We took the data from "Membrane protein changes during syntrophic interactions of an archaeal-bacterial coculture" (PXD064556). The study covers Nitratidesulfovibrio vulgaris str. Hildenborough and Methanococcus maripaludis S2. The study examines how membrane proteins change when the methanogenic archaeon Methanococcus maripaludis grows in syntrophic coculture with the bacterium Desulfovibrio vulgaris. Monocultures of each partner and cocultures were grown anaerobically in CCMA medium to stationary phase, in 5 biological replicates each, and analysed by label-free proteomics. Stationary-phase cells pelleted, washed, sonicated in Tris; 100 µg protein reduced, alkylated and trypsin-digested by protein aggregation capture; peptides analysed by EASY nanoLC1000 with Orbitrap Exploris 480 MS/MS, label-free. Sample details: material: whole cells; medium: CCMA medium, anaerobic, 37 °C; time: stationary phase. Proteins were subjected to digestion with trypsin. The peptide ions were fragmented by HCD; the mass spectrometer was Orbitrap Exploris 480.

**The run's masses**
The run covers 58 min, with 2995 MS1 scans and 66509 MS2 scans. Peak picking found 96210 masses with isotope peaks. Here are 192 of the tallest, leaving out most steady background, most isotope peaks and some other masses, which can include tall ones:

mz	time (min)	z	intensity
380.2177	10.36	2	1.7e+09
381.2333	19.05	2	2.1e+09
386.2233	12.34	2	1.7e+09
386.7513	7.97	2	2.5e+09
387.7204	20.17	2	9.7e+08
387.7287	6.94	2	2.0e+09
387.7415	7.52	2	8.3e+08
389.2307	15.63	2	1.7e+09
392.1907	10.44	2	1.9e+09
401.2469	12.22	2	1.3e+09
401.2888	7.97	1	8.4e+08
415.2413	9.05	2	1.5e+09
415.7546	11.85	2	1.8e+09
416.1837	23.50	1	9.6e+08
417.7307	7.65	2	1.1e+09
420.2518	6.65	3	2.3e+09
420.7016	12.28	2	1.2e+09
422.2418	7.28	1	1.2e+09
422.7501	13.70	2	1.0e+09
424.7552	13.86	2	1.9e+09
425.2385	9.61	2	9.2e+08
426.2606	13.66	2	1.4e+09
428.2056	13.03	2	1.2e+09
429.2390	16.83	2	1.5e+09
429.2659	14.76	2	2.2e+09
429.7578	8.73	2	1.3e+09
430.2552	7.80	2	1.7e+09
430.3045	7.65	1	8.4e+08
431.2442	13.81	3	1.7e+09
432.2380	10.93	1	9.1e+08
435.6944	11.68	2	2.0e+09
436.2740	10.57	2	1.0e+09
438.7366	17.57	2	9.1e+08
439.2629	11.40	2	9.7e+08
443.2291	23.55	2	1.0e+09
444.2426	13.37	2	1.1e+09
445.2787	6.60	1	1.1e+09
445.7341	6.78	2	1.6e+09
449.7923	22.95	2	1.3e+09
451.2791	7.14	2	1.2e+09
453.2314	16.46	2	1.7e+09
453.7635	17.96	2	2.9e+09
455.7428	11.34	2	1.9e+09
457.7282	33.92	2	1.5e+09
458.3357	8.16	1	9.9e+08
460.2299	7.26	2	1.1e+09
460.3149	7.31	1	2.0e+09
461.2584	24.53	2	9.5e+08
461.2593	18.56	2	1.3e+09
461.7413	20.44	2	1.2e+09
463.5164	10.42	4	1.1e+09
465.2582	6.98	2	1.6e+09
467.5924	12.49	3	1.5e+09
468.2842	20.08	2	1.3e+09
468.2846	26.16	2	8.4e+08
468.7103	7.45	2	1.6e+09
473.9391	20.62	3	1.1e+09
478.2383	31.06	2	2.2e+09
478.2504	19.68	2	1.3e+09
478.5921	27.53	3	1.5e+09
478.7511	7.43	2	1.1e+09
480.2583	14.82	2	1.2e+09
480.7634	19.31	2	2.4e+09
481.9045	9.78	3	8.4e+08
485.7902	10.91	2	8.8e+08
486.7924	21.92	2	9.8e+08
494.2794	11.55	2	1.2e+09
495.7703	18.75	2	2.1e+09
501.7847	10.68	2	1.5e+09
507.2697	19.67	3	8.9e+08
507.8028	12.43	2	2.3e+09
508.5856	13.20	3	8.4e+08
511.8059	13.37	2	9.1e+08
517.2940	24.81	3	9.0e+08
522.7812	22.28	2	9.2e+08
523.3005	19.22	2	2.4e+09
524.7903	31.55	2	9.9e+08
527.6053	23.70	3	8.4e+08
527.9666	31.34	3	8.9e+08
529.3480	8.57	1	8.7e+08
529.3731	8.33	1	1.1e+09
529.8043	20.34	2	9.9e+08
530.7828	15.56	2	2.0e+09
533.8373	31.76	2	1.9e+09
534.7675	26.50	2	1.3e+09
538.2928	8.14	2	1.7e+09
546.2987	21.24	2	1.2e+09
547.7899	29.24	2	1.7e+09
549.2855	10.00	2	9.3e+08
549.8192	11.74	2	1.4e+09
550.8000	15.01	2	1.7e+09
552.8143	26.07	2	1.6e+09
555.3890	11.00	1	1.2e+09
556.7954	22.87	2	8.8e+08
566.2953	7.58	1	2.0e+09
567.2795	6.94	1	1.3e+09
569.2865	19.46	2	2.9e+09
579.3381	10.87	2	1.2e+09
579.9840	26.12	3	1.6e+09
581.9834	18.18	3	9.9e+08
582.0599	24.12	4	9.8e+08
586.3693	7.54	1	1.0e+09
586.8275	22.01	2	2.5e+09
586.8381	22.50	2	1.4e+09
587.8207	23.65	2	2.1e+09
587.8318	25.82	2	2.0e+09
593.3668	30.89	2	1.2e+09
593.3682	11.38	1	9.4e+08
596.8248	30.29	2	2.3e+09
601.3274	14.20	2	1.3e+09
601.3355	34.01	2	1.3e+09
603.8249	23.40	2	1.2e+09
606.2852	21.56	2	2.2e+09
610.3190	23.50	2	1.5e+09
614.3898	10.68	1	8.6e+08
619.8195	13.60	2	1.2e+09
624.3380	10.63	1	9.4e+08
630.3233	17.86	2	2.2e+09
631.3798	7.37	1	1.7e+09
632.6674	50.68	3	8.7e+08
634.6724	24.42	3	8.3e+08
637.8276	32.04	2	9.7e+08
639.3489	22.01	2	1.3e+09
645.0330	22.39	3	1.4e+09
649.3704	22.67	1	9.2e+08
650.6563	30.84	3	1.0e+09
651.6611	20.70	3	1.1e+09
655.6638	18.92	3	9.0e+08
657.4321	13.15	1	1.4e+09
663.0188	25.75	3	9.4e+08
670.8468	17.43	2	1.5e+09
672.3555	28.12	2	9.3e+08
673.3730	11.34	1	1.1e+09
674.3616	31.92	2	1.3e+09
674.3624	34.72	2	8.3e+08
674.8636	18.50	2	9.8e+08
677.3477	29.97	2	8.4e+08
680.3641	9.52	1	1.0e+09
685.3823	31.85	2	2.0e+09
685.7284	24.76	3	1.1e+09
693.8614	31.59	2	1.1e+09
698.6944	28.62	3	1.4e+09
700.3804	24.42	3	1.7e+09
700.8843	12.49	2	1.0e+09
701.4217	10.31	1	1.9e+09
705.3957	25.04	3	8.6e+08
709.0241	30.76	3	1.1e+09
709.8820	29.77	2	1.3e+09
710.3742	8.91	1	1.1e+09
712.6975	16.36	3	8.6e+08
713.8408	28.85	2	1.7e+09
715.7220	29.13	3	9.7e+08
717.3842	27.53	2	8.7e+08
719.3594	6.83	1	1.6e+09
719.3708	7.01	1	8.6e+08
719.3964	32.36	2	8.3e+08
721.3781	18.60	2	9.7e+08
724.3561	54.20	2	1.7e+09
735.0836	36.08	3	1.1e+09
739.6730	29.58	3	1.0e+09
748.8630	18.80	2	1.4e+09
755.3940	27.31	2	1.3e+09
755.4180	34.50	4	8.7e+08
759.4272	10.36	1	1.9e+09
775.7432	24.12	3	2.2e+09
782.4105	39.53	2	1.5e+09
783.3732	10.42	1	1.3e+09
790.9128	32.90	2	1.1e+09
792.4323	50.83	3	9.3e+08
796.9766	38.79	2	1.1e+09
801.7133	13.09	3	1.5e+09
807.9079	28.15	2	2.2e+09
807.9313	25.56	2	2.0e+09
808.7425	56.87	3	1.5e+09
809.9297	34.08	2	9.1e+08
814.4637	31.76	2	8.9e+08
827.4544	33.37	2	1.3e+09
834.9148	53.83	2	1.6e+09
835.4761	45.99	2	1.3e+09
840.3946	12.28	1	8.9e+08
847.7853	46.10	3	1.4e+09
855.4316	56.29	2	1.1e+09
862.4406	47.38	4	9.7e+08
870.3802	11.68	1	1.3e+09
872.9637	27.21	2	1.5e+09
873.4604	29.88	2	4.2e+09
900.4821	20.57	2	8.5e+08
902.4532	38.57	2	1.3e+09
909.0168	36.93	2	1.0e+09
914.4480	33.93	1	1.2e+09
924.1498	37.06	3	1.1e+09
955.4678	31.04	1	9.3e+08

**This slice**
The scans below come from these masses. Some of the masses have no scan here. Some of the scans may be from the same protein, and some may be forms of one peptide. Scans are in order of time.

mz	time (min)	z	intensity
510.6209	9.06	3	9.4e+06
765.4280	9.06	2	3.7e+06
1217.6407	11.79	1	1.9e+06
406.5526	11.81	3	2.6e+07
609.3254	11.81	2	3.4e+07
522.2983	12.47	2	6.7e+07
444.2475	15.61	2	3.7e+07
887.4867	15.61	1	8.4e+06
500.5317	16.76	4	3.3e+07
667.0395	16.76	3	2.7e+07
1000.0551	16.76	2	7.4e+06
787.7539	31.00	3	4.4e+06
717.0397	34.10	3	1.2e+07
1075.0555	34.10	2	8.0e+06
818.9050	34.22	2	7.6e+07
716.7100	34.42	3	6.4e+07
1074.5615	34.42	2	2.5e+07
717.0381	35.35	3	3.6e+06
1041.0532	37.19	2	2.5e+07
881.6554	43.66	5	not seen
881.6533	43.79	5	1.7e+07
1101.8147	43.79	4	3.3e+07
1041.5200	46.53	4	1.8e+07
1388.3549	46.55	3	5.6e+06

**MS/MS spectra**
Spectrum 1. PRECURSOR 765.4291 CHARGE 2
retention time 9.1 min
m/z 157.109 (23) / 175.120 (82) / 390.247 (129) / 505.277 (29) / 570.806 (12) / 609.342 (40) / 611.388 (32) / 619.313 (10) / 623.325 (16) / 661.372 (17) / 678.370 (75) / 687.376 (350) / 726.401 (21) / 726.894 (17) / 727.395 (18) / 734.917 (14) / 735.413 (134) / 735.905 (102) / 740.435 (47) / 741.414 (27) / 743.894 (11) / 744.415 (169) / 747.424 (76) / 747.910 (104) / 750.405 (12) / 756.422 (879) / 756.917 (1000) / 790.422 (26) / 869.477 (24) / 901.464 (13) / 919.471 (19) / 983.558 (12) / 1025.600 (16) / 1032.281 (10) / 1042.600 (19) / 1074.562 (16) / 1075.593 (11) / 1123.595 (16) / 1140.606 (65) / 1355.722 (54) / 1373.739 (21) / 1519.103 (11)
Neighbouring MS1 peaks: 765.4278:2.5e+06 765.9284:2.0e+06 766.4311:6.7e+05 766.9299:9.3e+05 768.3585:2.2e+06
Peak labels: {"175.120": "y1 +R", "390.247": "y3 +SK", "505.277": "y4 +D", "661.372": "y5 +R", "790.422": "y6 +E", "919.471": "y7 +E", "1373.739": "y11", "687.376": "y11++", "611.388": "b5", "740.435": "b6 +E", "869.477": "b7 +E", "1140.606": "b9 +RD", "570.806": "b9++", "1355.722": "b11 +SK", "678.370": "b11++", "157.109": "y1-H2O", "901.464": "y7-H2O", "1123.595": "b9-NH3", "756.422": "prec-H2O++", "756.917": "prec-NH3++"}
Peptide call: RVLLEEERDSKR (confident)
Source protein: Small ribosomal subunit protein bS1 (rpsA, Q726F8, Nitratidesulfovibrio vulgaris)

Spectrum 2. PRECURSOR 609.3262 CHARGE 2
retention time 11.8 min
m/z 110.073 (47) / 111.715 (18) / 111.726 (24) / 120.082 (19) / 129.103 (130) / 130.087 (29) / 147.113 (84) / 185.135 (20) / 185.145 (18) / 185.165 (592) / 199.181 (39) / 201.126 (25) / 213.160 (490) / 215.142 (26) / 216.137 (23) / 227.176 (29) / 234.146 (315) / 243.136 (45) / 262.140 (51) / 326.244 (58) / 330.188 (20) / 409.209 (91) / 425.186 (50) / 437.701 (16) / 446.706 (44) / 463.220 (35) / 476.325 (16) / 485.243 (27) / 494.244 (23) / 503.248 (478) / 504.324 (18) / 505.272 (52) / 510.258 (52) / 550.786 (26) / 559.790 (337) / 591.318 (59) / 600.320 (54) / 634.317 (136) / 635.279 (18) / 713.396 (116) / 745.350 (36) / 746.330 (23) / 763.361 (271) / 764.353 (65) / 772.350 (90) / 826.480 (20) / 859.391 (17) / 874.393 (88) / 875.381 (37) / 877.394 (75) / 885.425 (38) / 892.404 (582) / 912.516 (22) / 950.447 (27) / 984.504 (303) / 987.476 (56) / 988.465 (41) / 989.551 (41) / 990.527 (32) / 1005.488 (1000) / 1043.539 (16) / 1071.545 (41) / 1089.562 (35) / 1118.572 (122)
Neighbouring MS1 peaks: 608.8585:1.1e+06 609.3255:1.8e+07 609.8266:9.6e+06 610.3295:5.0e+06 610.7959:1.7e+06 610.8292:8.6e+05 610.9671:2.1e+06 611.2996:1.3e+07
Peak labels: {"147.113": "y1 +K", "234.146": "y2 +S", "505.272": "y4 +RD", "634.317": "y5 +E", "763.361": "y6 +E", "892.404": "y7 +E", "446.706": "y7++", "1005.488": "y8 +L", "503.248": "y8++", "1118.572": "y9 +L", "559.790": "y9++", "213.160": "b2 +VL", "326.244": "b3 +L", "984.504": "b8", "1071.545": "b9 +S", "129.103": "y1-H2O", "130.087": "y1-NH3", "216.137": "y2-H2O", "745.350": "y6-H2O", "746.330": "y6-NH3", "874.393": "y7-H2O", "875.381": "y7-NH3", "437.701": "y7-H2O++", "987.476": "y8-H2O", "988.465": "y8-NH3", "494.244": "y8-H2O++", "550.786": "y9-H2O++", "185.165": "a2", "1043.539": "a9", "600.320": "prec-H2O++", "199.181": "int. LL-CO", "227.176": "int. LL", "243.136": "int. LE"}
Peptide call: VLLEEERDSK (confident)
Source protein: Small ribosomal subunit protein bS1 (rpsA, Q726F8, Nitratidesulfovibrio vulgaris)

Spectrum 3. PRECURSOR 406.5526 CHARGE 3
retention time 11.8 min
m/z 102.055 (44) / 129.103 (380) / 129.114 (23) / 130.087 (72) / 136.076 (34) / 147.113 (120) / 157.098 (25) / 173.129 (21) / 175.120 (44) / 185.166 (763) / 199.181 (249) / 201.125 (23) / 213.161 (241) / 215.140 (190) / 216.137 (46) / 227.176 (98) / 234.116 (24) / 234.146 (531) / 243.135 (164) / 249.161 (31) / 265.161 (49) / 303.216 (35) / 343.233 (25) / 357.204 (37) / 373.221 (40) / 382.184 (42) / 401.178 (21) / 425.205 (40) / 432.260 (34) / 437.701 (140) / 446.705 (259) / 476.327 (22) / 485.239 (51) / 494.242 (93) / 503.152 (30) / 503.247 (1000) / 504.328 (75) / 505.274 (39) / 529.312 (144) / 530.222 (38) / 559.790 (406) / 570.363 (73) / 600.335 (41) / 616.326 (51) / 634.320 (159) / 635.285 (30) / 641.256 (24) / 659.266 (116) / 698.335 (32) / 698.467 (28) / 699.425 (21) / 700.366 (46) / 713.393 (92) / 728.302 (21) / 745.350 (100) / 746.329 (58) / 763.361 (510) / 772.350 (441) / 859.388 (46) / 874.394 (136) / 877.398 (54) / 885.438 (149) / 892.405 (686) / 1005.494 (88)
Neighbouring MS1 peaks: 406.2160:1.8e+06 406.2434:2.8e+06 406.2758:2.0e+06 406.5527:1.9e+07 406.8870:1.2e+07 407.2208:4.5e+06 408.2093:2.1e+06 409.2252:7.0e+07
The same neutral mass as scan 2, in a different charge state and at about the same time. The peaks in common include scan 2's y4, y5, y6, y7, y7++, y8, y8++ and y9++.
Peak labels: {"147.113": "y1 +K", "234.146": "y2 +S", "505.274": "y4 +RD", "634.320": "y5 +E", "763.361": "y6 +E", "382.184": "y6++", "892.405": "y7 +E", "446.705": "y7++", "1005.494": "y8 +L", "503.247": "y8++", "559.790": "y9++ +L", "213.161": "b2 +VL", "129.103": "y1-H2O", "130.087": "y1-NH3", "216.137": "y2-H2O", "745.350": "y6-H2O", "746.329": "y6-NH3", "874.394": "y7-H2O", "437.701": "y7-H2O++", "494.242": "y8-H2O++", "185.166": "a2", "199.181": "int. LL-CO", "215.140": "int. LE-CO", "227.176": "int. LL", "243.135": "int. LE", "401.178": "int. ERD", "530.222": "int. EERD", "102.055": "E immonium", "129.114": "R immonium"}
Peptide call: VLLEEERDSK (confident)
Source protein: Small ribosomal subunit protein bS1 (rpsA, Q726F8, Nitratidesulfovibrio vulgaris)

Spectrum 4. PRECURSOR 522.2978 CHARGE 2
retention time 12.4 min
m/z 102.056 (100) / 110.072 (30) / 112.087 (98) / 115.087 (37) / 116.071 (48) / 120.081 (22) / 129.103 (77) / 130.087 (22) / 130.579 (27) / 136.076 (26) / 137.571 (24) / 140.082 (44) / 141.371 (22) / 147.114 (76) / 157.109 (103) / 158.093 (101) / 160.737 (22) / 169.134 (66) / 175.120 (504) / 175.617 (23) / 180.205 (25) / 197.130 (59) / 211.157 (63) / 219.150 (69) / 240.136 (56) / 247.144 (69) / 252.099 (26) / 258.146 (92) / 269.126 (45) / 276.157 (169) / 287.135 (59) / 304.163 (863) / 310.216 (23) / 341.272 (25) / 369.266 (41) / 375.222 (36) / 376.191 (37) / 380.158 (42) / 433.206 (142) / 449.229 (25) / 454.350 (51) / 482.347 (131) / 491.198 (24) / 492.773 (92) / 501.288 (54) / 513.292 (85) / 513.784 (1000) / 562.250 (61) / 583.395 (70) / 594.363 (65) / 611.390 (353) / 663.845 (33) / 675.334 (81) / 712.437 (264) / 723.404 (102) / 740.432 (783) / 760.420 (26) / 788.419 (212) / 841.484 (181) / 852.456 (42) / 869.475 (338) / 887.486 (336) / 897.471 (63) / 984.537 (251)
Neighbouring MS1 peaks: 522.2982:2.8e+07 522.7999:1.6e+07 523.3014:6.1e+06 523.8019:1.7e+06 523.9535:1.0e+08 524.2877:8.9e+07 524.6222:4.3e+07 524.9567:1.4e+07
Against scan 1, the neutral mass is about 486.26 Da lighter. Shared peaks include that scan's b5, b6, b7 and y1. Moved by the same mass: that scan's y6 to 304.163 (y2 here), y7 to 433.206 (y3 here), y11 to 887.486 (y7 here).
Peak labels: {"175.120": "y1 +R", "304.163": "y2 +E", "433.206": "y3 +E", "562.250": "y4 +E", "675.334": "y5 +L", "788.419": "y6 +L", "887.486": "y7 +V", "369.266": "b3 +RVL", "482.347": "b4 +L", "611.390": "b5 +E", "740.432": "b6 +E", "869.475": "b7 +E", "157.109": "y1-H2O", "158.093": "y1-NH3", "287.135": "y2-NH3", "594.363": "b5-NH3", "723.404": "b6-NH3", "852.456": "b7-NH3", "454.350": "a4", "583.395": "a5", "712.437": "a6", "841.484": "a7", "513.292": "prec-H2O++", "513.784": "prec-NH3++", "102.056": "E immonium", "112.087": "R-NH3 immonium"}
Peptide call: RVLLEEER (confident)
Source protein: Small ribosomal subunit protein bS1 (rpsA, Q726F8, Nitratidesulfovibrio vulgaris)

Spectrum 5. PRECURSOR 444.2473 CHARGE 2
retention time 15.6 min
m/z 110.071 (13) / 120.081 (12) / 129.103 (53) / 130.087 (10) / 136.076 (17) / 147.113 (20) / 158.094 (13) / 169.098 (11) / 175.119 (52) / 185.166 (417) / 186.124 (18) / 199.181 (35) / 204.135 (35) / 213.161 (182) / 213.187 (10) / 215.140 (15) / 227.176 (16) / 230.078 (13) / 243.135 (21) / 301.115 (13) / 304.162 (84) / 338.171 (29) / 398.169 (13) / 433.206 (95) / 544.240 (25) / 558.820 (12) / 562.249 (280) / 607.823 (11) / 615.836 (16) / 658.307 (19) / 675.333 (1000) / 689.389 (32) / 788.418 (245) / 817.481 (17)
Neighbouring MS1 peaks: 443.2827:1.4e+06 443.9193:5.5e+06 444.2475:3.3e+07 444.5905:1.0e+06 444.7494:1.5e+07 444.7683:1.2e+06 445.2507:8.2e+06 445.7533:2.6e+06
Relative to scan 4, this peptide measures about 156.10 Da lighter. Recurring here: scan 4's y1, y2, y3, y4, y5 and y6. Shifted by that mass: scan 4's b3 to 213.161 (b2 here).
Peak labels: {"175.119": "y1 +R", "304.162": "y2 +E", "433.206": "y3 +E", "562.249": "y4 +E", "675.333": "y5 +L", "338.171": "y5++", "788.418": "y6 +L", "213.161": "b2 +VL", "158.094": "y1-NH3", "544.240": "y4-H2O", "658.307": "y5-NH3", "185.166": "a2", "199.181": "int. LL-CO", "215.140": "int. LE-CO", "227.176": "int. LL", "243.135": "int. LE"}
Peptide call: VLLEEER (confident)
Source protein: Small ribosomal subunit protein bS1 (rpsA, Q726F8, Nitratidesulfovibrio vulgaris)

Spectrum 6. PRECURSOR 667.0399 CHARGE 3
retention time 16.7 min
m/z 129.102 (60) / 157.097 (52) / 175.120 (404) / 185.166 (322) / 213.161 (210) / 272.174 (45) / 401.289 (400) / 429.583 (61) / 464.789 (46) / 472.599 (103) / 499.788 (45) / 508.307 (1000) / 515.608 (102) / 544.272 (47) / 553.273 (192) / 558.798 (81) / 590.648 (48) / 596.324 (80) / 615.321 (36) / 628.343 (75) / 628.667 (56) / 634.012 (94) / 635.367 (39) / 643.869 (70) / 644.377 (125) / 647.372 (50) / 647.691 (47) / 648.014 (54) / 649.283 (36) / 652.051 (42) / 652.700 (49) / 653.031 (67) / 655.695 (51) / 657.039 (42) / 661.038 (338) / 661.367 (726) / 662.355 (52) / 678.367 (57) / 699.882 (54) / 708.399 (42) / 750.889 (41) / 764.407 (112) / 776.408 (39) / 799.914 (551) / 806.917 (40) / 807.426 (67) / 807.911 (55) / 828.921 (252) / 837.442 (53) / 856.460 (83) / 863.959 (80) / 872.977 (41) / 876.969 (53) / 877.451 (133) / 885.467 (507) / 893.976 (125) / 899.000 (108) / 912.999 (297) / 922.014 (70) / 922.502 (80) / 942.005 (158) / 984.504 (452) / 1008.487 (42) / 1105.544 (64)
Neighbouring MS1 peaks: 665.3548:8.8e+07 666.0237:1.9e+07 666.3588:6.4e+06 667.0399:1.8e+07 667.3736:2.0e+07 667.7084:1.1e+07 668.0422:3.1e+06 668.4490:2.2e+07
Against scan 2, the neutral mass is about 781.46 Da heavier. Shared peaks include scan 2's b2 and b8. Moved by the same mass, divided by the ion's charge: that scan's y7++ to 837.442 (y13++ here), y8++ to 893.976 (y14++ here).
Peak labels: {"175.120": "y1 +R", "401.289": "y3 +LL", "644.377": "y5 +QD", "464.789": "y7++ +KR", "508.307": "y8++ +S", "643.869": "y10++ +RD", "708.399": "y11++ +E", "837.442": "y13++ +EE", "893.976": "y14++ +L", "596.324": "y14+++", "634.012": "y15+++ +L", "213.161": "b2 +VL", "984.504": "b8", "678.367": "b11++ +SKR", "799.914": "b13++ +QD", "856.460": "b14++ +L", "912.999": "b15++ +L", "499.788": "y8-NH3++", "699.882": "y11-NH3++", "764.407": "y12-NH3++", "828.921": "y13-NH3++", "885.467": "y14-NH3++", "942.005": "y15-NH3++", "185.166": "a2", "661.038": "prec-H2O+++", "661.367": "prec-NH3+++"}
Peptide call: VLLEEERDSKRQDLLR (confident)
Source protein: Small ribosomal subunit protein bS1 (rpsA, Q726F8, Nitratidesulfovibrio vulgaris)

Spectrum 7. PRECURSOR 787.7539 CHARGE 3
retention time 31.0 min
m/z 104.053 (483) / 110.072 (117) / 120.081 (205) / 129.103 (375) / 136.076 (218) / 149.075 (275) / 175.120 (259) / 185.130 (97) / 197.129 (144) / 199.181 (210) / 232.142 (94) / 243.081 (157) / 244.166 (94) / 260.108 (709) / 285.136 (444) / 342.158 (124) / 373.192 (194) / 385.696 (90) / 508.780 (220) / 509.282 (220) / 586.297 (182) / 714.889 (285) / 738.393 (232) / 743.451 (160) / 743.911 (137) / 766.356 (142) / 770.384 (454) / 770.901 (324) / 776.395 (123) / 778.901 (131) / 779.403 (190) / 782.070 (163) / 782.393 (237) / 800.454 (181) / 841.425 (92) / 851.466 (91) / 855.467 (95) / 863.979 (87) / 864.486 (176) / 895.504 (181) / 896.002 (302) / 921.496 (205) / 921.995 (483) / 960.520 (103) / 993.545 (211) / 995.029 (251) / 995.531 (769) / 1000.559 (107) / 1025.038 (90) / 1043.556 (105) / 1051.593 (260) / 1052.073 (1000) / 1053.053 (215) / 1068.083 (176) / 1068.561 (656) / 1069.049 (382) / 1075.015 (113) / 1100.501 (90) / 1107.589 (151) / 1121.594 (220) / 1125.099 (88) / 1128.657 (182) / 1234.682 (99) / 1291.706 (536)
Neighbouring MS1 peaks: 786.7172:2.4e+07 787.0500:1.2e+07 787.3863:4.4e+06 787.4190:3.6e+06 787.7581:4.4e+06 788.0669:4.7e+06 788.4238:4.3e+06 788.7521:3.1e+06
Peak labels: {"175.120": "y1 +R", "232.142": "y2 +G", "743.451": "y7", "1128.657": "y10 +QEK", "863.979": "y15++", "921.496": "y16++ +D", "995.029": "y17++ +F", "260.108": "b2 +MQ", "373.192": "b3 +L", "855.467": "y15-NH3++", "243.081": "b2-NH3", "782.070": "prec-NH3+++", "104.053": "M immonium", "120.081": "F immonium", "864.486": "y15++ 13C"}
Peptide call: MQLFDQLEEVQEKNGVIKGR (fairly confident)
Source protein: Small ribosomal subunit protein bS1 (rpsA, Q726F8, Nitratidesulfovibrio vulgaris)

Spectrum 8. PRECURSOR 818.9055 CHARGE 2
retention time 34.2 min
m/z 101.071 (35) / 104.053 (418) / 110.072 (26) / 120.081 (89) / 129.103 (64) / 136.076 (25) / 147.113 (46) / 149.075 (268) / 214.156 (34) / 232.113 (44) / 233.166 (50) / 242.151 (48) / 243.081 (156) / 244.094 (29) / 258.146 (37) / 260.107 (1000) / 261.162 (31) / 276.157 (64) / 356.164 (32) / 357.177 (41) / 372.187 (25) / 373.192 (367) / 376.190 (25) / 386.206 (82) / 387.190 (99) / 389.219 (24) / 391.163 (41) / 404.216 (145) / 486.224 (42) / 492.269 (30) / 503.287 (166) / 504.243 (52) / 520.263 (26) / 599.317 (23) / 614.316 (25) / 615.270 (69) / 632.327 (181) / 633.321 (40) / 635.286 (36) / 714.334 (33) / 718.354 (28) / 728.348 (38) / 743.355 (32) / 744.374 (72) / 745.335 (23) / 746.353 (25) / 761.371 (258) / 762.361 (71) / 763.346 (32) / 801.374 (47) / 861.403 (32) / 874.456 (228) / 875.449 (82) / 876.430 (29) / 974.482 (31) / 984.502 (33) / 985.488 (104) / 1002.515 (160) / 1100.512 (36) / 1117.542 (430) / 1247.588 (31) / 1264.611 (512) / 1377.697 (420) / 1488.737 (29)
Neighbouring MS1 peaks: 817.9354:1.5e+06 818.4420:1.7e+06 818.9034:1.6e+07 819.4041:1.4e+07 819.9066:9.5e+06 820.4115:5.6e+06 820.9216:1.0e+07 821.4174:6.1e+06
Compared with scan 7, this peptide measures about 724.44 Da lighter. Shared peaks include that scan's b2 and b3. Moved by the same mass: scan 7's y10 to 404.216 (y3 here).
Peak labels: {"147.113": "y1 +K", "276.157": "y2 +E", "404.216": "y3 +Q", "503.287": "y4 +V", "632.327": "y5 +E", "761.371": "y6 +E", "874.456": "y7 +L", "1002.515": "y8 +Q", "1117.542": "y9 +D", "1264.611": "y10 +F", "1377.697": "y11 +L", "260.107": "b2 +MQ", "373.192": "b3 +L", "520.263": "b4 +F", "635.286": "b5 +D", "763.346": "b6 +Q", "876.430": "b7 +L", "129.103": "y1-H2O", "258.146": "y2-H2O", "386.206": "y3-H2O", "387.190": "y3-NH3", "614.316": "y5-H2O", "743.355": "y6-H2O", "372.187": "y6-H2O++", "984.502": "y8-H2O", "985.488": "y8-NH3", "1100.512": "y9-NH3", "1247.588": "y10-NH3", "1488.737": "y12-NH3", "744.374": "y12-H2O++", "243.081": "b2-NH3", "356.164": "b3-NH3", "745.335": "b6-H2O", "232.113": "a2", "492.269": "a4", "214.156": "int. QL-CO", "233.166": "int. LF-CO", "242.151": "int. QL", "244.094": "int. DQ", "261.162": "int. LF", "357.177": "int. DQL", "376.190": "int. LFD", "389.219": "int. QLF", "391.163": "int. FDQ", "486.224": "int. DQLE", "101.071": "Q immonium", "104.053": "M immonium", "120.081": "F immonium"}
Peptide call: MQLFDQLEEVQEK (confident)
Source protein: Small ribosomal subunit protein bS1 (rpsA, Q726F8, Nitratidesulfovibrio vulgaris)

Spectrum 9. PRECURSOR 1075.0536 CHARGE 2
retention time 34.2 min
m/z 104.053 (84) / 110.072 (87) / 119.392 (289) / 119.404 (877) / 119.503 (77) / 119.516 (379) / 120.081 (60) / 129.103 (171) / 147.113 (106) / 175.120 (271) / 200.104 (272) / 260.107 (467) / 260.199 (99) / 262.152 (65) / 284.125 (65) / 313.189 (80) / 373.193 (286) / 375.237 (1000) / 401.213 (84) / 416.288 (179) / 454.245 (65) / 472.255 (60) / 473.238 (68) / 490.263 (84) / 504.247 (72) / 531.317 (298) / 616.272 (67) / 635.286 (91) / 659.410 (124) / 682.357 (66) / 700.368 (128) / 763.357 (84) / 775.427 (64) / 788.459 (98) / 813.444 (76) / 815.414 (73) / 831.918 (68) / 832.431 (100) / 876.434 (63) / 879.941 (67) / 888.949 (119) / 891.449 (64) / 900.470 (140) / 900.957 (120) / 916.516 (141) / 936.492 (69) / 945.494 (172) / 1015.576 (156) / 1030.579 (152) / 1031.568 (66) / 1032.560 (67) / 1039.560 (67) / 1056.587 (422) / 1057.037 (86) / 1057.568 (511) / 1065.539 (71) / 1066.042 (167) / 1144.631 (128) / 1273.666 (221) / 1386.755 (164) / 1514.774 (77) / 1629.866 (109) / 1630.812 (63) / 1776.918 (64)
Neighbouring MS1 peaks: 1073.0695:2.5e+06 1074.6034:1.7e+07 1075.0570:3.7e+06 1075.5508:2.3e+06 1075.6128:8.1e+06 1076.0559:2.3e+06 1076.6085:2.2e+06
Against scan 7, the neutral mass is about 212.15 Da lighter. The peaks in common include scan 7's b2 and b3. Moved by the same mass, divided by the ion's charge: scan 7's y7 to 531.317 (y5 here), y10 to 916.516 (y8 here), y16++ to 815.414 (y14++ here), y17++ to 888.949 (y15++ here).
Peak labels: {"147.113": "y1 +K", "260.199": "y2 +I", "416.288": "y4 +GV", "531.317": "y5 +N[Deamidated]", "659.410": "y6 +K", "788.459": "y7 +E", "916.516": "y8 +Q", "1015.576": "y9 +V", "1144.631": "y10 +E", "1273.666": "y11 +E", "1386.755": "y12 +L", "815.414": "y14++ +DQ", "1776.918": "y15 +F", "888.949": "y15++", "945.494": "y16++ +L", "260.107": "b2 +MQ", "373.193": "b3 +L", "635.286": "b5 +FD", "763.357": "b6 +Q", "876.434": "b7 +L", "129.103": "y1-H2O", "879.941": "y15-H2O++", "936.492": "y16-H2O++", "1066.042": "prec-H2O++", "504.247": "int. QLFD", "104.053": "M immonium", "120.081": "F immonium"}
Peptide call: MQLFDQLEEVQEKN[Deamidated]GVIK (confident)
Source protein: Small ribosomal subunit protein bS1 (rpsA, Q726F8, Nitratidesulfovibrio vulgaris)

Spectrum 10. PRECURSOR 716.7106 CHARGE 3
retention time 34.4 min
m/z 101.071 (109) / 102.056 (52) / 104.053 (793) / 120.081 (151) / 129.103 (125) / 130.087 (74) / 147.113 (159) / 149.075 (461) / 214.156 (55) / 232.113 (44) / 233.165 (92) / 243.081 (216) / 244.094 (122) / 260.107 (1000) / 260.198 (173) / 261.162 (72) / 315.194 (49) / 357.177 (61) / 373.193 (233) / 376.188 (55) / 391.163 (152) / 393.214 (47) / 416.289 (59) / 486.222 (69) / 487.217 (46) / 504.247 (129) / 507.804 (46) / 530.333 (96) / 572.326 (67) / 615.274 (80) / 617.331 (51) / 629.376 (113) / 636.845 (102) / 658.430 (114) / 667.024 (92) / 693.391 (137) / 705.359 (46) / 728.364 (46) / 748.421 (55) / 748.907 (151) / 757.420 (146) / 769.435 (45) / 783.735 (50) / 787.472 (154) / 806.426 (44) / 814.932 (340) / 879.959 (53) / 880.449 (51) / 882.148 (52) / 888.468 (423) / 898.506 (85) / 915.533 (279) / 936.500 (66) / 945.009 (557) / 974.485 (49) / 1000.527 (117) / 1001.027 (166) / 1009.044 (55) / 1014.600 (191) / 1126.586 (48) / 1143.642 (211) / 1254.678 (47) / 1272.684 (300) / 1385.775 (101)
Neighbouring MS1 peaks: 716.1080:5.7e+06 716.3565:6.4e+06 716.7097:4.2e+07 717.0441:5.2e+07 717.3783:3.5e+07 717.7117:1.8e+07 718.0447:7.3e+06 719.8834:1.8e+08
Against scan 9, this peptide measures about 0.98 Da lighter. The peaks in common include scan 9's b2, b3, y1, y2 and y4. Shifted by that mass: that scan's y5 to 530.333, y6 to 658.430, y7 to 787.472, y8 to 915.533, y9 to 1014.600.
Peak labels: {"147.113": "y1 +K", "260.198": "y2 +I", "416.289": "y4 +GV", "530.333": "y5 +N", "658.430": "y6 +K", "787.472": "y7 +E", "915.533": "y8 +Q", "1014.600": "y9 +V", "507.804": "y9++", "1143.642": "y10 +E", "572.326": "y10++", "1272.684": "y11 +E", "636.845": "y11++", "1385.775": "y12 +L", "693.391": "y12++", "757.420": "y13++ +Q", "814.932": "y14++ +D", "888.468": "y15++ +F", "945.009": "y16++ +L", "1009.044": "y17++ +Q", "260.107": "b2 +MQ", "373.193": "b3 +L", "129.103": "y1-H2O", "130.087": "y1-NH3", "898.506": "y8-NH3", "1254.678": "y11-H2O", "748.421": "y13-H2O++", "748.907": "y13-NH3++", "806.426": "y14-NH3++", "879.959": "y15-NH3++", "936.500": "y16-NH3++", "1000.527": "y17-NH3++", "243.081": "b2-NH3", "232.113": "a2", "233.165": "int. LF-CO", "244.094": "int. DQ", "261.162": "int. LF", "357.177": "int. DQL", "376.188": "int. LFD", "391.163": "int. FDQ", "486.222": "int. DQLE", "504.247": "int. QLFD", "101.071": "Q immonium", "102.056": "E immonium", "104.053": "M immonium", "120.081": "F immonium", "1001.027": "y17-NH3++ 13C"}
Peptide call: MQLFDQLEEVQEKNGVIK (confident)
Source protein: Small ribosomal subunit protein bS1 (rpsA, Q726F8, Nitratidesulfovibrio vulgaris)

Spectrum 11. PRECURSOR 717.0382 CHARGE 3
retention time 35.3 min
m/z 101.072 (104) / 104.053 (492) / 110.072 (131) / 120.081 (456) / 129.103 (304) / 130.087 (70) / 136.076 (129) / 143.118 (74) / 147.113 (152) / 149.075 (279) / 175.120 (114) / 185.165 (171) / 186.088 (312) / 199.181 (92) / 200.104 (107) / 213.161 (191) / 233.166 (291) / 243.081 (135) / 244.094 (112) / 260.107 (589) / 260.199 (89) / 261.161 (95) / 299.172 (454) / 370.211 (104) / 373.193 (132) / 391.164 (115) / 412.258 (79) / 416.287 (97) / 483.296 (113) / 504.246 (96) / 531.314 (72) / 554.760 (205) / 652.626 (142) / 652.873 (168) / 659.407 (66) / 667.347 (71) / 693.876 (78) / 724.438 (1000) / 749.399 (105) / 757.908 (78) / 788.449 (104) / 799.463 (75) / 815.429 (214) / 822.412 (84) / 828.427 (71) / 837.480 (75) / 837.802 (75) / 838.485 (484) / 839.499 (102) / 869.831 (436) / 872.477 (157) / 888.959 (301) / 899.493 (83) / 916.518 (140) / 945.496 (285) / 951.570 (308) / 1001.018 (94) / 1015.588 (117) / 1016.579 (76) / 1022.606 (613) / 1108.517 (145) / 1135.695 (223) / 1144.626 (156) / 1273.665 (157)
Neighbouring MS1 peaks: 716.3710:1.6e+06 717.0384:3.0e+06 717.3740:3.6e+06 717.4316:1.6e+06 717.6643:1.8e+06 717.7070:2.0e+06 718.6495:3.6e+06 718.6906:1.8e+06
Same neutral mass as scan 9, in a different charge state. The peaks in common include scan 9's y7, y8, y9, y10, y11, y14++, y15++ and y16++.
Peak labels: {"147.113": "y1 +K", "260.199": "y2 +I", "416.287": "y4 +GV", "531.314": "y5 +N[Deamidated]", "659.407": "y6 +K", "788.449": "y7 +E", "916.518": "y8 +Q", "1015.588": "y9 +V", "1144.626": "y10 +E", "1273.665": "y11 +E", "693.876": "y12++ +L", "757.908": "y13++ +Q", "815.429": "y14++ +D", "888.959": "y15++ +F", "945.496": "y16++ +L", "260.107": "b2 +MQ", "373.193": "b3 +L", "129.103": "y1-H2O", "130.087": "y1-NH3", "899.493": "y8-NH3", "749.399": "y13-NH3++", "1001.018": "y17-NH3++", "243.081": "b2-NH3", "391.164": "int. FDQ", "504.246": "int. QLFD", "101.072": "Q immonium", "104.053": "M immonium", "120.081": "F immonium"}
Peptide call: MQLFDQLEEVQEKN[Deamidated]GVIK (confident)
Source protein: Small ribosomal subunit protein bS1 (rpsA, Q726F8, Nitratidesulfovibrio vulgaris)

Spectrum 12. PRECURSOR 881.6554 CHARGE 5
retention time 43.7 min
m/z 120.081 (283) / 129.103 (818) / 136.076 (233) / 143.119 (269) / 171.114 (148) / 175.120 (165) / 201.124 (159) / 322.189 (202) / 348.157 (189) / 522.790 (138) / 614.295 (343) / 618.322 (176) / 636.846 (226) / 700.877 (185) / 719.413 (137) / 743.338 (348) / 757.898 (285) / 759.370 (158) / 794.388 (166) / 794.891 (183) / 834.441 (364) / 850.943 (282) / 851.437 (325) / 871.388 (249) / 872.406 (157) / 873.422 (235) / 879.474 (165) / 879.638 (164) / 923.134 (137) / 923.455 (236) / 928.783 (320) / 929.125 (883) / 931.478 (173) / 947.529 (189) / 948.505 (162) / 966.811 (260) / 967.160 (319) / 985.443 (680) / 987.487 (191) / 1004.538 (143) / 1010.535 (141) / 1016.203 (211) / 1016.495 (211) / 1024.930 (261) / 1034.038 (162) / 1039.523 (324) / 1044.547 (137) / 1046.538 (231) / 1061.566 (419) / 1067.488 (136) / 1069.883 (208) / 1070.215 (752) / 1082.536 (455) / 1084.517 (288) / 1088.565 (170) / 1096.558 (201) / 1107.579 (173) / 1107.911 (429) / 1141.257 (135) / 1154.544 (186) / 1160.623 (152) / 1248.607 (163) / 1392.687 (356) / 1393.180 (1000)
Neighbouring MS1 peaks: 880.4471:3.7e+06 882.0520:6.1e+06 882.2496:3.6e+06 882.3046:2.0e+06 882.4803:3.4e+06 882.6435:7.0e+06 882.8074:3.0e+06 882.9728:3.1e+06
Peak labels: {"175.120": "y1 +R", "322.189": "y2 +F", "614.295": "y4 +YE", "743.338": "y5 +E", "871.388": "y6 +Q", "985.443": "y7 +N", "1084.517": "y8 +V", "1096.558": "y18++", "1392.687": "y24++", "928.783": "y24+++", "719.413": "b7", "834.441": "b8 +D", "947.529": "b9 +L", "1004.538": "b10 +G", "1061.566": "b11 +G", "1160.623": "b12 +V", "931.478": "b19++", "1069.883": "b31+++", "1107.579": "b32+++ +L", "1067.488": "y8-NH3", "1044.547": "b11-NH3", "850.943": "b17-NH3++", "879.474": "b18-NH3++", "348.157": "int. EAF", "120.081": "F immonium", "136.076": "Y immonium", "851.437": "b17-NH3++ 13C", "929.125": "y24+++ 13C", "1070.215": "b31+++ 13C", "1107.911": "b32+++ 13C", "1393.180": "y24++ 13C"}
Peptide call: IKGGYTVDLGGVEAFLPGSHVDLRPVPDMDALVNQEYEFR (fairly confident)
Source protein: Small ribosomal subunit protein bS1 (rpsA, Q726F8, Nitratidesulfovibrio vulgaris)

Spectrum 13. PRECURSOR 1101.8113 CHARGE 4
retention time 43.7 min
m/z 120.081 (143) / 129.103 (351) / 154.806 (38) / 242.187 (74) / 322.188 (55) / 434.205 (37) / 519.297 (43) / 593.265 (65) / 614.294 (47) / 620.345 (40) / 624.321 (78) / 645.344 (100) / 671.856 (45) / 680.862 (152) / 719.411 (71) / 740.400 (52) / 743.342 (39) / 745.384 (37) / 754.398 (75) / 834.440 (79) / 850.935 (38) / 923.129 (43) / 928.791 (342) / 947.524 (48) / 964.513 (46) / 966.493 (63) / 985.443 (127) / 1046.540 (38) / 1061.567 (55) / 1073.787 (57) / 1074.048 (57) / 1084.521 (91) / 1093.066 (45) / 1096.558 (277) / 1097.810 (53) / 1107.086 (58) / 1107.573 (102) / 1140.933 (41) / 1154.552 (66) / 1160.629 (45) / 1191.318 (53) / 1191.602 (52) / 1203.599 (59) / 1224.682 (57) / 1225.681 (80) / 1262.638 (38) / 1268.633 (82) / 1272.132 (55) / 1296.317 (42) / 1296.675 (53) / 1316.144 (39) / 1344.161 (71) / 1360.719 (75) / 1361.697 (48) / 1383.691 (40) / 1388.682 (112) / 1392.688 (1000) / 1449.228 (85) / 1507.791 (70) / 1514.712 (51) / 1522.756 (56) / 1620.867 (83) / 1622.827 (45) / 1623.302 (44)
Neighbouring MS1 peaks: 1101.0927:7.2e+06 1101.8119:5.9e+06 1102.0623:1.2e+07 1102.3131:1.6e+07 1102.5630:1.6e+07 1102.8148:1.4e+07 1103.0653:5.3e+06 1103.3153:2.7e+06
The same neutral mass as scan 12, at another charge and at about the same time. Recurring here: scan 12's y2, y4, y5, y7, y8, y18++, y24++ and y24+++.
Peak labels: {"322.188": "y2 +FR", "614.294": "y4 +YE", "743.342": "y5 +E", "985.443": "y7 +NQ", "1084.521": "y8 +V", "1268.633": "y10 +AL", "1514.712": "y12 +MD", "1096.558": "y18++", "1203.599": "y20++ +VD", "1272.132": "y21++ +H", "1344.161": "y23++ +GS", "1392.688": "y24++ +P", "928.791": "y24+++", "1449.228": "y25++ +L", "966.493": "y25+++", "1522.756": "y26++ +F", "242.187": "b2 +IK", "519.297": "b5 +GGY", "620.345": "b6 +T", "719.411": "b7 +V", "834.440": "b8 +D", "947.524": "b9 +L", "1061.567": "b11 +GG", "1160.629": "b12 +V", "645.344": "b13++ +E", "1360.719": "b14 +A", "680.862": "b14++", "1507.791": "b15 +F", "754.398": "b15++", "1620.867": "b16 +L", "1107.086": "b22++", "1107.573": "b32+++", "1361.697": "b38+++", "434.205": "y3-NH3", "1383.691": "y24-H2O++", "671.856": "b14-H2O++", "745.384": "b15-H2O++", "120.081": "F immonium"}
Peptide call: IKGGYTVDLGGVEAFLPGSHVDLRPVPDMDALVNQEYEFR (confident)
Source protein: Small ribosomal subunit protein bS1 (rpsA, Q726F8, Nitratidesulfovibrio vulgaris)

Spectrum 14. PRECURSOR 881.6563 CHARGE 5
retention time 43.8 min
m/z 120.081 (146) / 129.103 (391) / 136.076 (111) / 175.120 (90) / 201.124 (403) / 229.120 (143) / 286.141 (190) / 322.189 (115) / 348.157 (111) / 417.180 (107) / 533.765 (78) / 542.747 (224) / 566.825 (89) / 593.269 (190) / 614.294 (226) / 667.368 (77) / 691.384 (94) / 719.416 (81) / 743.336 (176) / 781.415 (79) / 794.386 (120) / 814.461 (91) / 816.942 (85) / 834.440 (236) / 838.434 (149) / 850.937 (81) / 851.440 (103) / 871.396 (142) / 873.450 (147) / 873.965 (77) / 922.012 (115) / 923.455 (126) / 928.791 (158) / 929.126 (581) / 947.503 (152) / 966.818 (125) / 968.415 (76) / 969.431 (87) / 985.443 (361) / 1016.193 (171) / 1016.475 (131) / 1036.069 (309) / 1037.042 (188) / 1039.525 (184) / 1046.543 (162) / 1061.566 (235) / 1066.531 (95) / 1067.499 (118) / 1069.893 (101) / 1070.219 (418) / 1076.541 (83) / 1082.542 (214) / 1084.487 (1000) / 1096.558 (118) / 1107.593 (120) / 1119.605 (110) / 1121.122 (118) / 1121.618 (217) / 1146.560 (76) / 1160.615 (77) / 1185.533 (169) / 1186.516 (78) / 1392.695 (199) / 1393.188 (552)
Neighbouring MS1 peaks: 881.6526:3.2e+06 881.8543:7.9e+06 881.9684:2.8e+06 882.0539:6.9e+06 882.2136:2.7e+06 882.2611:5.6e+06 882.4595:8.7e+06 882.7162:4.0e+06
Same precursor as scan 12 and at about the same time. Shared peaks include that scan's y2, y4, y5, y6, y7, y18++, y24++ and y24+++.
Peak labels: {"175.120": "y1 +R", "322.189": "y2 +F", "614.294": "y4 +YE", "743.336": "y5 +E", "871.396": "y6 +Q", "985.443": "y7 +N", "1084.487": "y8 +V", "542.747": "y8++", "1096.558": "y18++", "1392.695": "y24++", "928.791": "y24+++", "719.416": "b7", "834.440": "b8 +D", "947.503": "b9 +L", "1061.566": "b11 +GG", "1160.615": "b12 +V", "1069.893": "b31+++", "1107.593": "b32+++ +L", "968.415": "y7-NH3", "1067.499": "y8-NH3", "850.937": "b17-NH3++", "286.141": "int. DLG", "348.157": "int. EAF", "593.269": "int. PGSHVD", "120.081": "F immonium", "136.076": "Y immonium", "851.440": "b17-NH3++ 13C", "1393.188": "y24++ 13C"}
Peptide call: IKGGYTVDLGGVEAFLPGSHVDLRPVPDMDALVNQEYEFR (fairly confident)
Source protein: Small ribosomal subunit protein bS1 (rpsA, Q726F8, Nitratidesulfovibrio vulgaris)

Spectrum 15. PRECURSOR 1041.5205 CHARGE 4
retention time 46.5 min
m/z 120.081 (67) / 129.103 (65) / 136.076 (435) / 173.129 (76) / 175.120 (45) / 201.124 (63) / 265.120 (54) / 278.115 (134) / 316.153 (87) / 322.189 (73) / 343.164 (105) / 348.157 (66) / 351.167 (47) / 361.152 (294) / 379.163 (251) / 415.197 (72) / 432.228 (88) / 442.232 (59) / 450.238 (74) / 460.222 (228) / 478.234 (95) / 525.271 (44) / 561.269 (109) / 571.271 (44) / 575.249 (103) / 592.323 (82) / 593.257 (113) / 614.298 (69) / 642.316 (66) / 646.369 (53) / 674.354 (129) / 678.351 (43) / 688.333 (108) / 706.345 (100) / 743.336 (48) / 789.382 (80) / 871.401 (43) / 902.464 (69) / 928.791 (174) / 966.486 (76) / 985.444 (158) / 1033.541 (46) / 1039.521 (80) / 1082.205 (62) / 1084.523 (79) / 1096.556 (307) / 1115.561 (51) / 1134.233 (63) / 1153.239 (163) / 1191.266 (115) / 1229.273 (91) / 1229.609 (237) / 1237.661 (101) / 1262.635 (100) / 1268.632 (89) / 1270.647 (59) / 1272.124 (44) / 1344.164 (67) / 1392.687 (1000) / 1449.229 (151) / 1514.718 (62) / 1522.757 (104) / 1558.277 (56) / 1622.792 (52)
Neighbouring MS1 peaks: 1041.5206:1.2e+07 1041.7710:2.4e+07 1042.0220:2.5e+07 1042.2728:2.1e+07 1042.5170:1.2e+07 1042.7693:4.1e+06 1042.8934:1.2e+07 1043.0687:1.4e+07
Compared with scan 13, the neutral mass is about 241.16 Da lighter. The peaks in common include that scan's y18++, y21++, y23++, y24++, y24+++, y25++, y25+++ and y26++. Moved by the same mass: that scan's b9 to 706.345 (b7 here).
Peak labels: {"175.120": "y1 +R", "322.189": "y2 +F", "614.298": "y4 +YE", "743.336": "y5 +E", "871.401": "y6 +Q", "985.444": "y7 +N", "1084.523": "y8 +V", "1268.632": "y10 +AL", "1514.718": "y12 +MD", "1096.556": "y18++", "1272.124": "y21++ +HVD", "1344.164": "y23++ +GS", "1392.687": "y24++ +P", "928.791": "y24+++", "1449.229": "y25++ +L", "966.486": "y25+++", "1522.757": "y26++ +F", "1558.277": "y27++ +A", "1622.792": "y28++ +E", "1082.205": "y28+++", "1134.233": "y30+++ +GV", "1153.239": "y31+++ +G", "1229.273": "y33+++ +DL", "278.115": "b3 +GGY", "379.163": "b4 +T", "478.234": "b5 +V", "593.257": "b6 +D", "706.345": "b7 +L", "361.152": "b4-H2O", "460.222": "b5-H2O", "575.249": "b6-H2O", "688.333": "b7-H2O", "351.167": "a4", "450.238": "a5", "678.351": "a7", "173.129": "int. TV-CO", "201.124": "int. TV", "265.120": "int. YT", "316.153": "int. TVD", "343.164": "int. DLGG", "348.157": "int. EAF", "120.081": "F immonium", "136.076": "Y immonium", "1229.609": "y33+++ 13C"}
Peptide call: GGYTVDLGGVEAFLPGSHVDLRPVPDMDALVNQEYEFR (confident)
Source protein: Small ribosomal subunit protein bS1 (rpsA, Q726F8, Nitratidesulfovibrio vulgaris)

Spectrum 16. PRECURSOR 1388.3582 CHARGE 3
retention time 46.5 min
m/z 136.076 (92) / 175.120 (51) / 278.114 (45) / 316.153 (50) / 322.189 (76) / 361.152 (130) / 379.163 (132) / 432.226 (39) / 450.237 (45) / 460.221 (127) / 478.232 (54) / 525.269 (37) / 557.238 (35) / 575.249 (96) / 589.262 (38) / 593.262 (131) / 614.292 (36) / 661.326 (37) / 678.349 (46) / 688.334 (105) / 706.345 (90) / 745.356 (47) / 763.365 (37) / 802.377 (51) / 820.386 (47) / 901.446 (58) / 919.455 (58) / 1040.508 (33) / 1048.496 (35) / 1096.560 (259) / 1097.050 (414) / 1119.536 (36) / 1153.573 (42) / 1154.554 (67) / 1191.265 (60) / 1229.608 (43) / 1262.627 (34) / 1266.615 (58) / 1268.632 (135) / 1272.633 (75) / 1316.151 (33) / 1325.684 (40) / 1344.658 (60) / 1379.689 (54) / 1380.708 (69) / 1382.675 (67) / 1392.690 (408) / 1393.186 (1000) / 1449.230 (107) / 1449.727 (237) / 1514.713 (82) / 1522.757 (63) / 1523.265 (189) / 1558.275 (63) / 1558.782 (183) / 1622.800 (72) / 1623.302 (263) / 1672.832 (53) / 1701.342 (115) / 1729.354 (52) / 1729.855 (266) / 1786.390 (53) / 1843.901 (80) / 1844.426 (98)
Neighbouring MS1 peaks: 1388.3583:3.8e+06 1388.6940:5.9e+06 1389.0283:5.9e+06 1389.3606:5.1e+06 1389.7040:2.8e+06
The same neutral mass as scan 15, at another charge and at about the same time. Shared peaks include that scan's y10, y12, y18++, y24++, y25++, y26++, y27++ and y28++.
Peak labels: {"175.120": "y1 +R", "322.189": "y2 +F", "614.292": "y4 +YE", "1268.632": "y10", "1514.713": "y12 +MD", "1096.560": "y18++", "1392.690": "y24++", "1449.230": "y25++ +L", "1522.757": "y26++ +F", "1558.275": "y27++ +A", "1622.800": "y28++ +E", "1729.354": "y31++ +GGV", "278.114": "b3 +GGY", "379.163": "b4 +T", "478.232": "b5 +V", "593.262": "b6 +D", "706.345": "b7 +L", "763.365": "b8 +G", "820.386": "b9 +G", "919.455": "b10 +V", "1048.496": "b11 +E", "1119.536": "b12 +A", "1266.615": "b13 +F", "1379.689": "b14 +L", "361.152": "b4-H2O", "460.221": "b5-H2O", "575.249": "b6-H2O", "688.334": "b7-H2O", "745.356": "b8-H2O", "802.377": "b9-H2O", "901.446": "b10-H2O", "450.237": "a5", "678.349": "a7", "1382.675": "prec-NH3+++", "316.153": "int. TVD", "136.076": "Y immonium", "1393.186": "y24++ 13C", "1449.727": "y25++ 13C", "1523.265": "y26++ 13C", "1558.782": "y27++ 13C", "1623.302": "y28++ 13C"}
Peptide call: GGYTVDLGGVEAFLPGSHVDLRPVPDMDALVNQEYEFR (fairly confident)
Source protein: Small ribosomal subunit protein bS1 (rpsA, Q726F8, Nitratidesulfovibrio vulgaris)

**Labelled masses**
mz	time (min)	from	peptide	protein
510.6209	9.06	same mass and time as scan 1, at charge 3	RVLLEEERDSKR	rpsA
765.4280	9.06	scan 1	RVLLEEERDSKR	rpsA
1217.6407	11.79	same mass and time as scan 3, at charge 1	VLLEEERDSK	rpsA
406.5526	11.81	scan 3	VLLEEERDSK	rpsA
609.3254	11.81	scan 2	VLLEEERDSK	rpsA
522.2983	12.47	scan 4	RVLLEEER	rpsA
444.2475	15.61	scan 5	VLLEEER	rpsA
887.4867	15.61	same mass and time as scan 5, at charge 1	VLLEEER	rpsA
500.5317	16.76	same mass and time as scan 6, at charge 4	VLLEEERDSKRQDLLR	rpsA
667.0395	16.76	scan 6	VLLEEERDSKRQDLLR	rpsA
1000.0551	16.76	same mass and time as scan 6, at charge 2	VLLEEERDSKRQDLLR	rpsA
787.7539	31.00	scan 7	MQLFDQLEEVQEKNGVIKGR	rpsA
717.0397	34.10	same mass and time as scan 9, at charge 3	MQLFDQLEEVQEKN[Deamidated]GVIK	rpsA
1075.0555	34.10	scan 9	MQLFDQLEEVQEKN[Deamidated]GVIK	rpsA
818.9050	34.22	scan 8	MQLFDQLEEVQEK	rpsA
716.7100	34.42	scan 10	MQLFDQLEEVQEKNGVIK	rpsA
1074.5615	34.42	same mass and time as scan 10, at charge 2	MQLFDQLEEVQEKNGVIK	rpsA
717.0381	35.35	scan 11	MQLFDQLEEVQEKN[Deamidated]GVIK	rpsA
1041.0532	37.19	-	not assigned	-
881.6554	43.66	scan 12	IKGGYTVDLGGVEAFLPGSHVDLRPVPDMDALVNQEYEFR	rpsA
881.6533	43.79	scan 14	IKGGYTVDLGGVEAFLPGSHVDLRPVPDMDALVNQEYEFR	rpsA
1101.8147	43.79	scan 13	IKGGYTVDLGGVEAFLPGSHVDLRPVPDMDALVNQEYEFR	rpsA
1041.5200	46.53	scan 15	GGYTVDLGGVEAFLPGSHVDLRPVPDMDALVNQEYEFR	rpsA
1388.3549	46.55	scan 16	GGYTVDLGGVEAFLPGSHVDLRPVPDMDALVNQEYEFR	rpsA

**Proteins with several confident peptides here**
- Scans 1, 2, 3, 4, 5, 6, 7, 8, 9, 10, 11, 12, 13, 14, 15 and 16: 10 peptides of Small ribosomal subunit protein bS1 (rpsA, Q726F8, Nitratidesulfovibrio vulgaris). These scans cover residues 108-127, 132-171 and 187-203 of its 577 residues.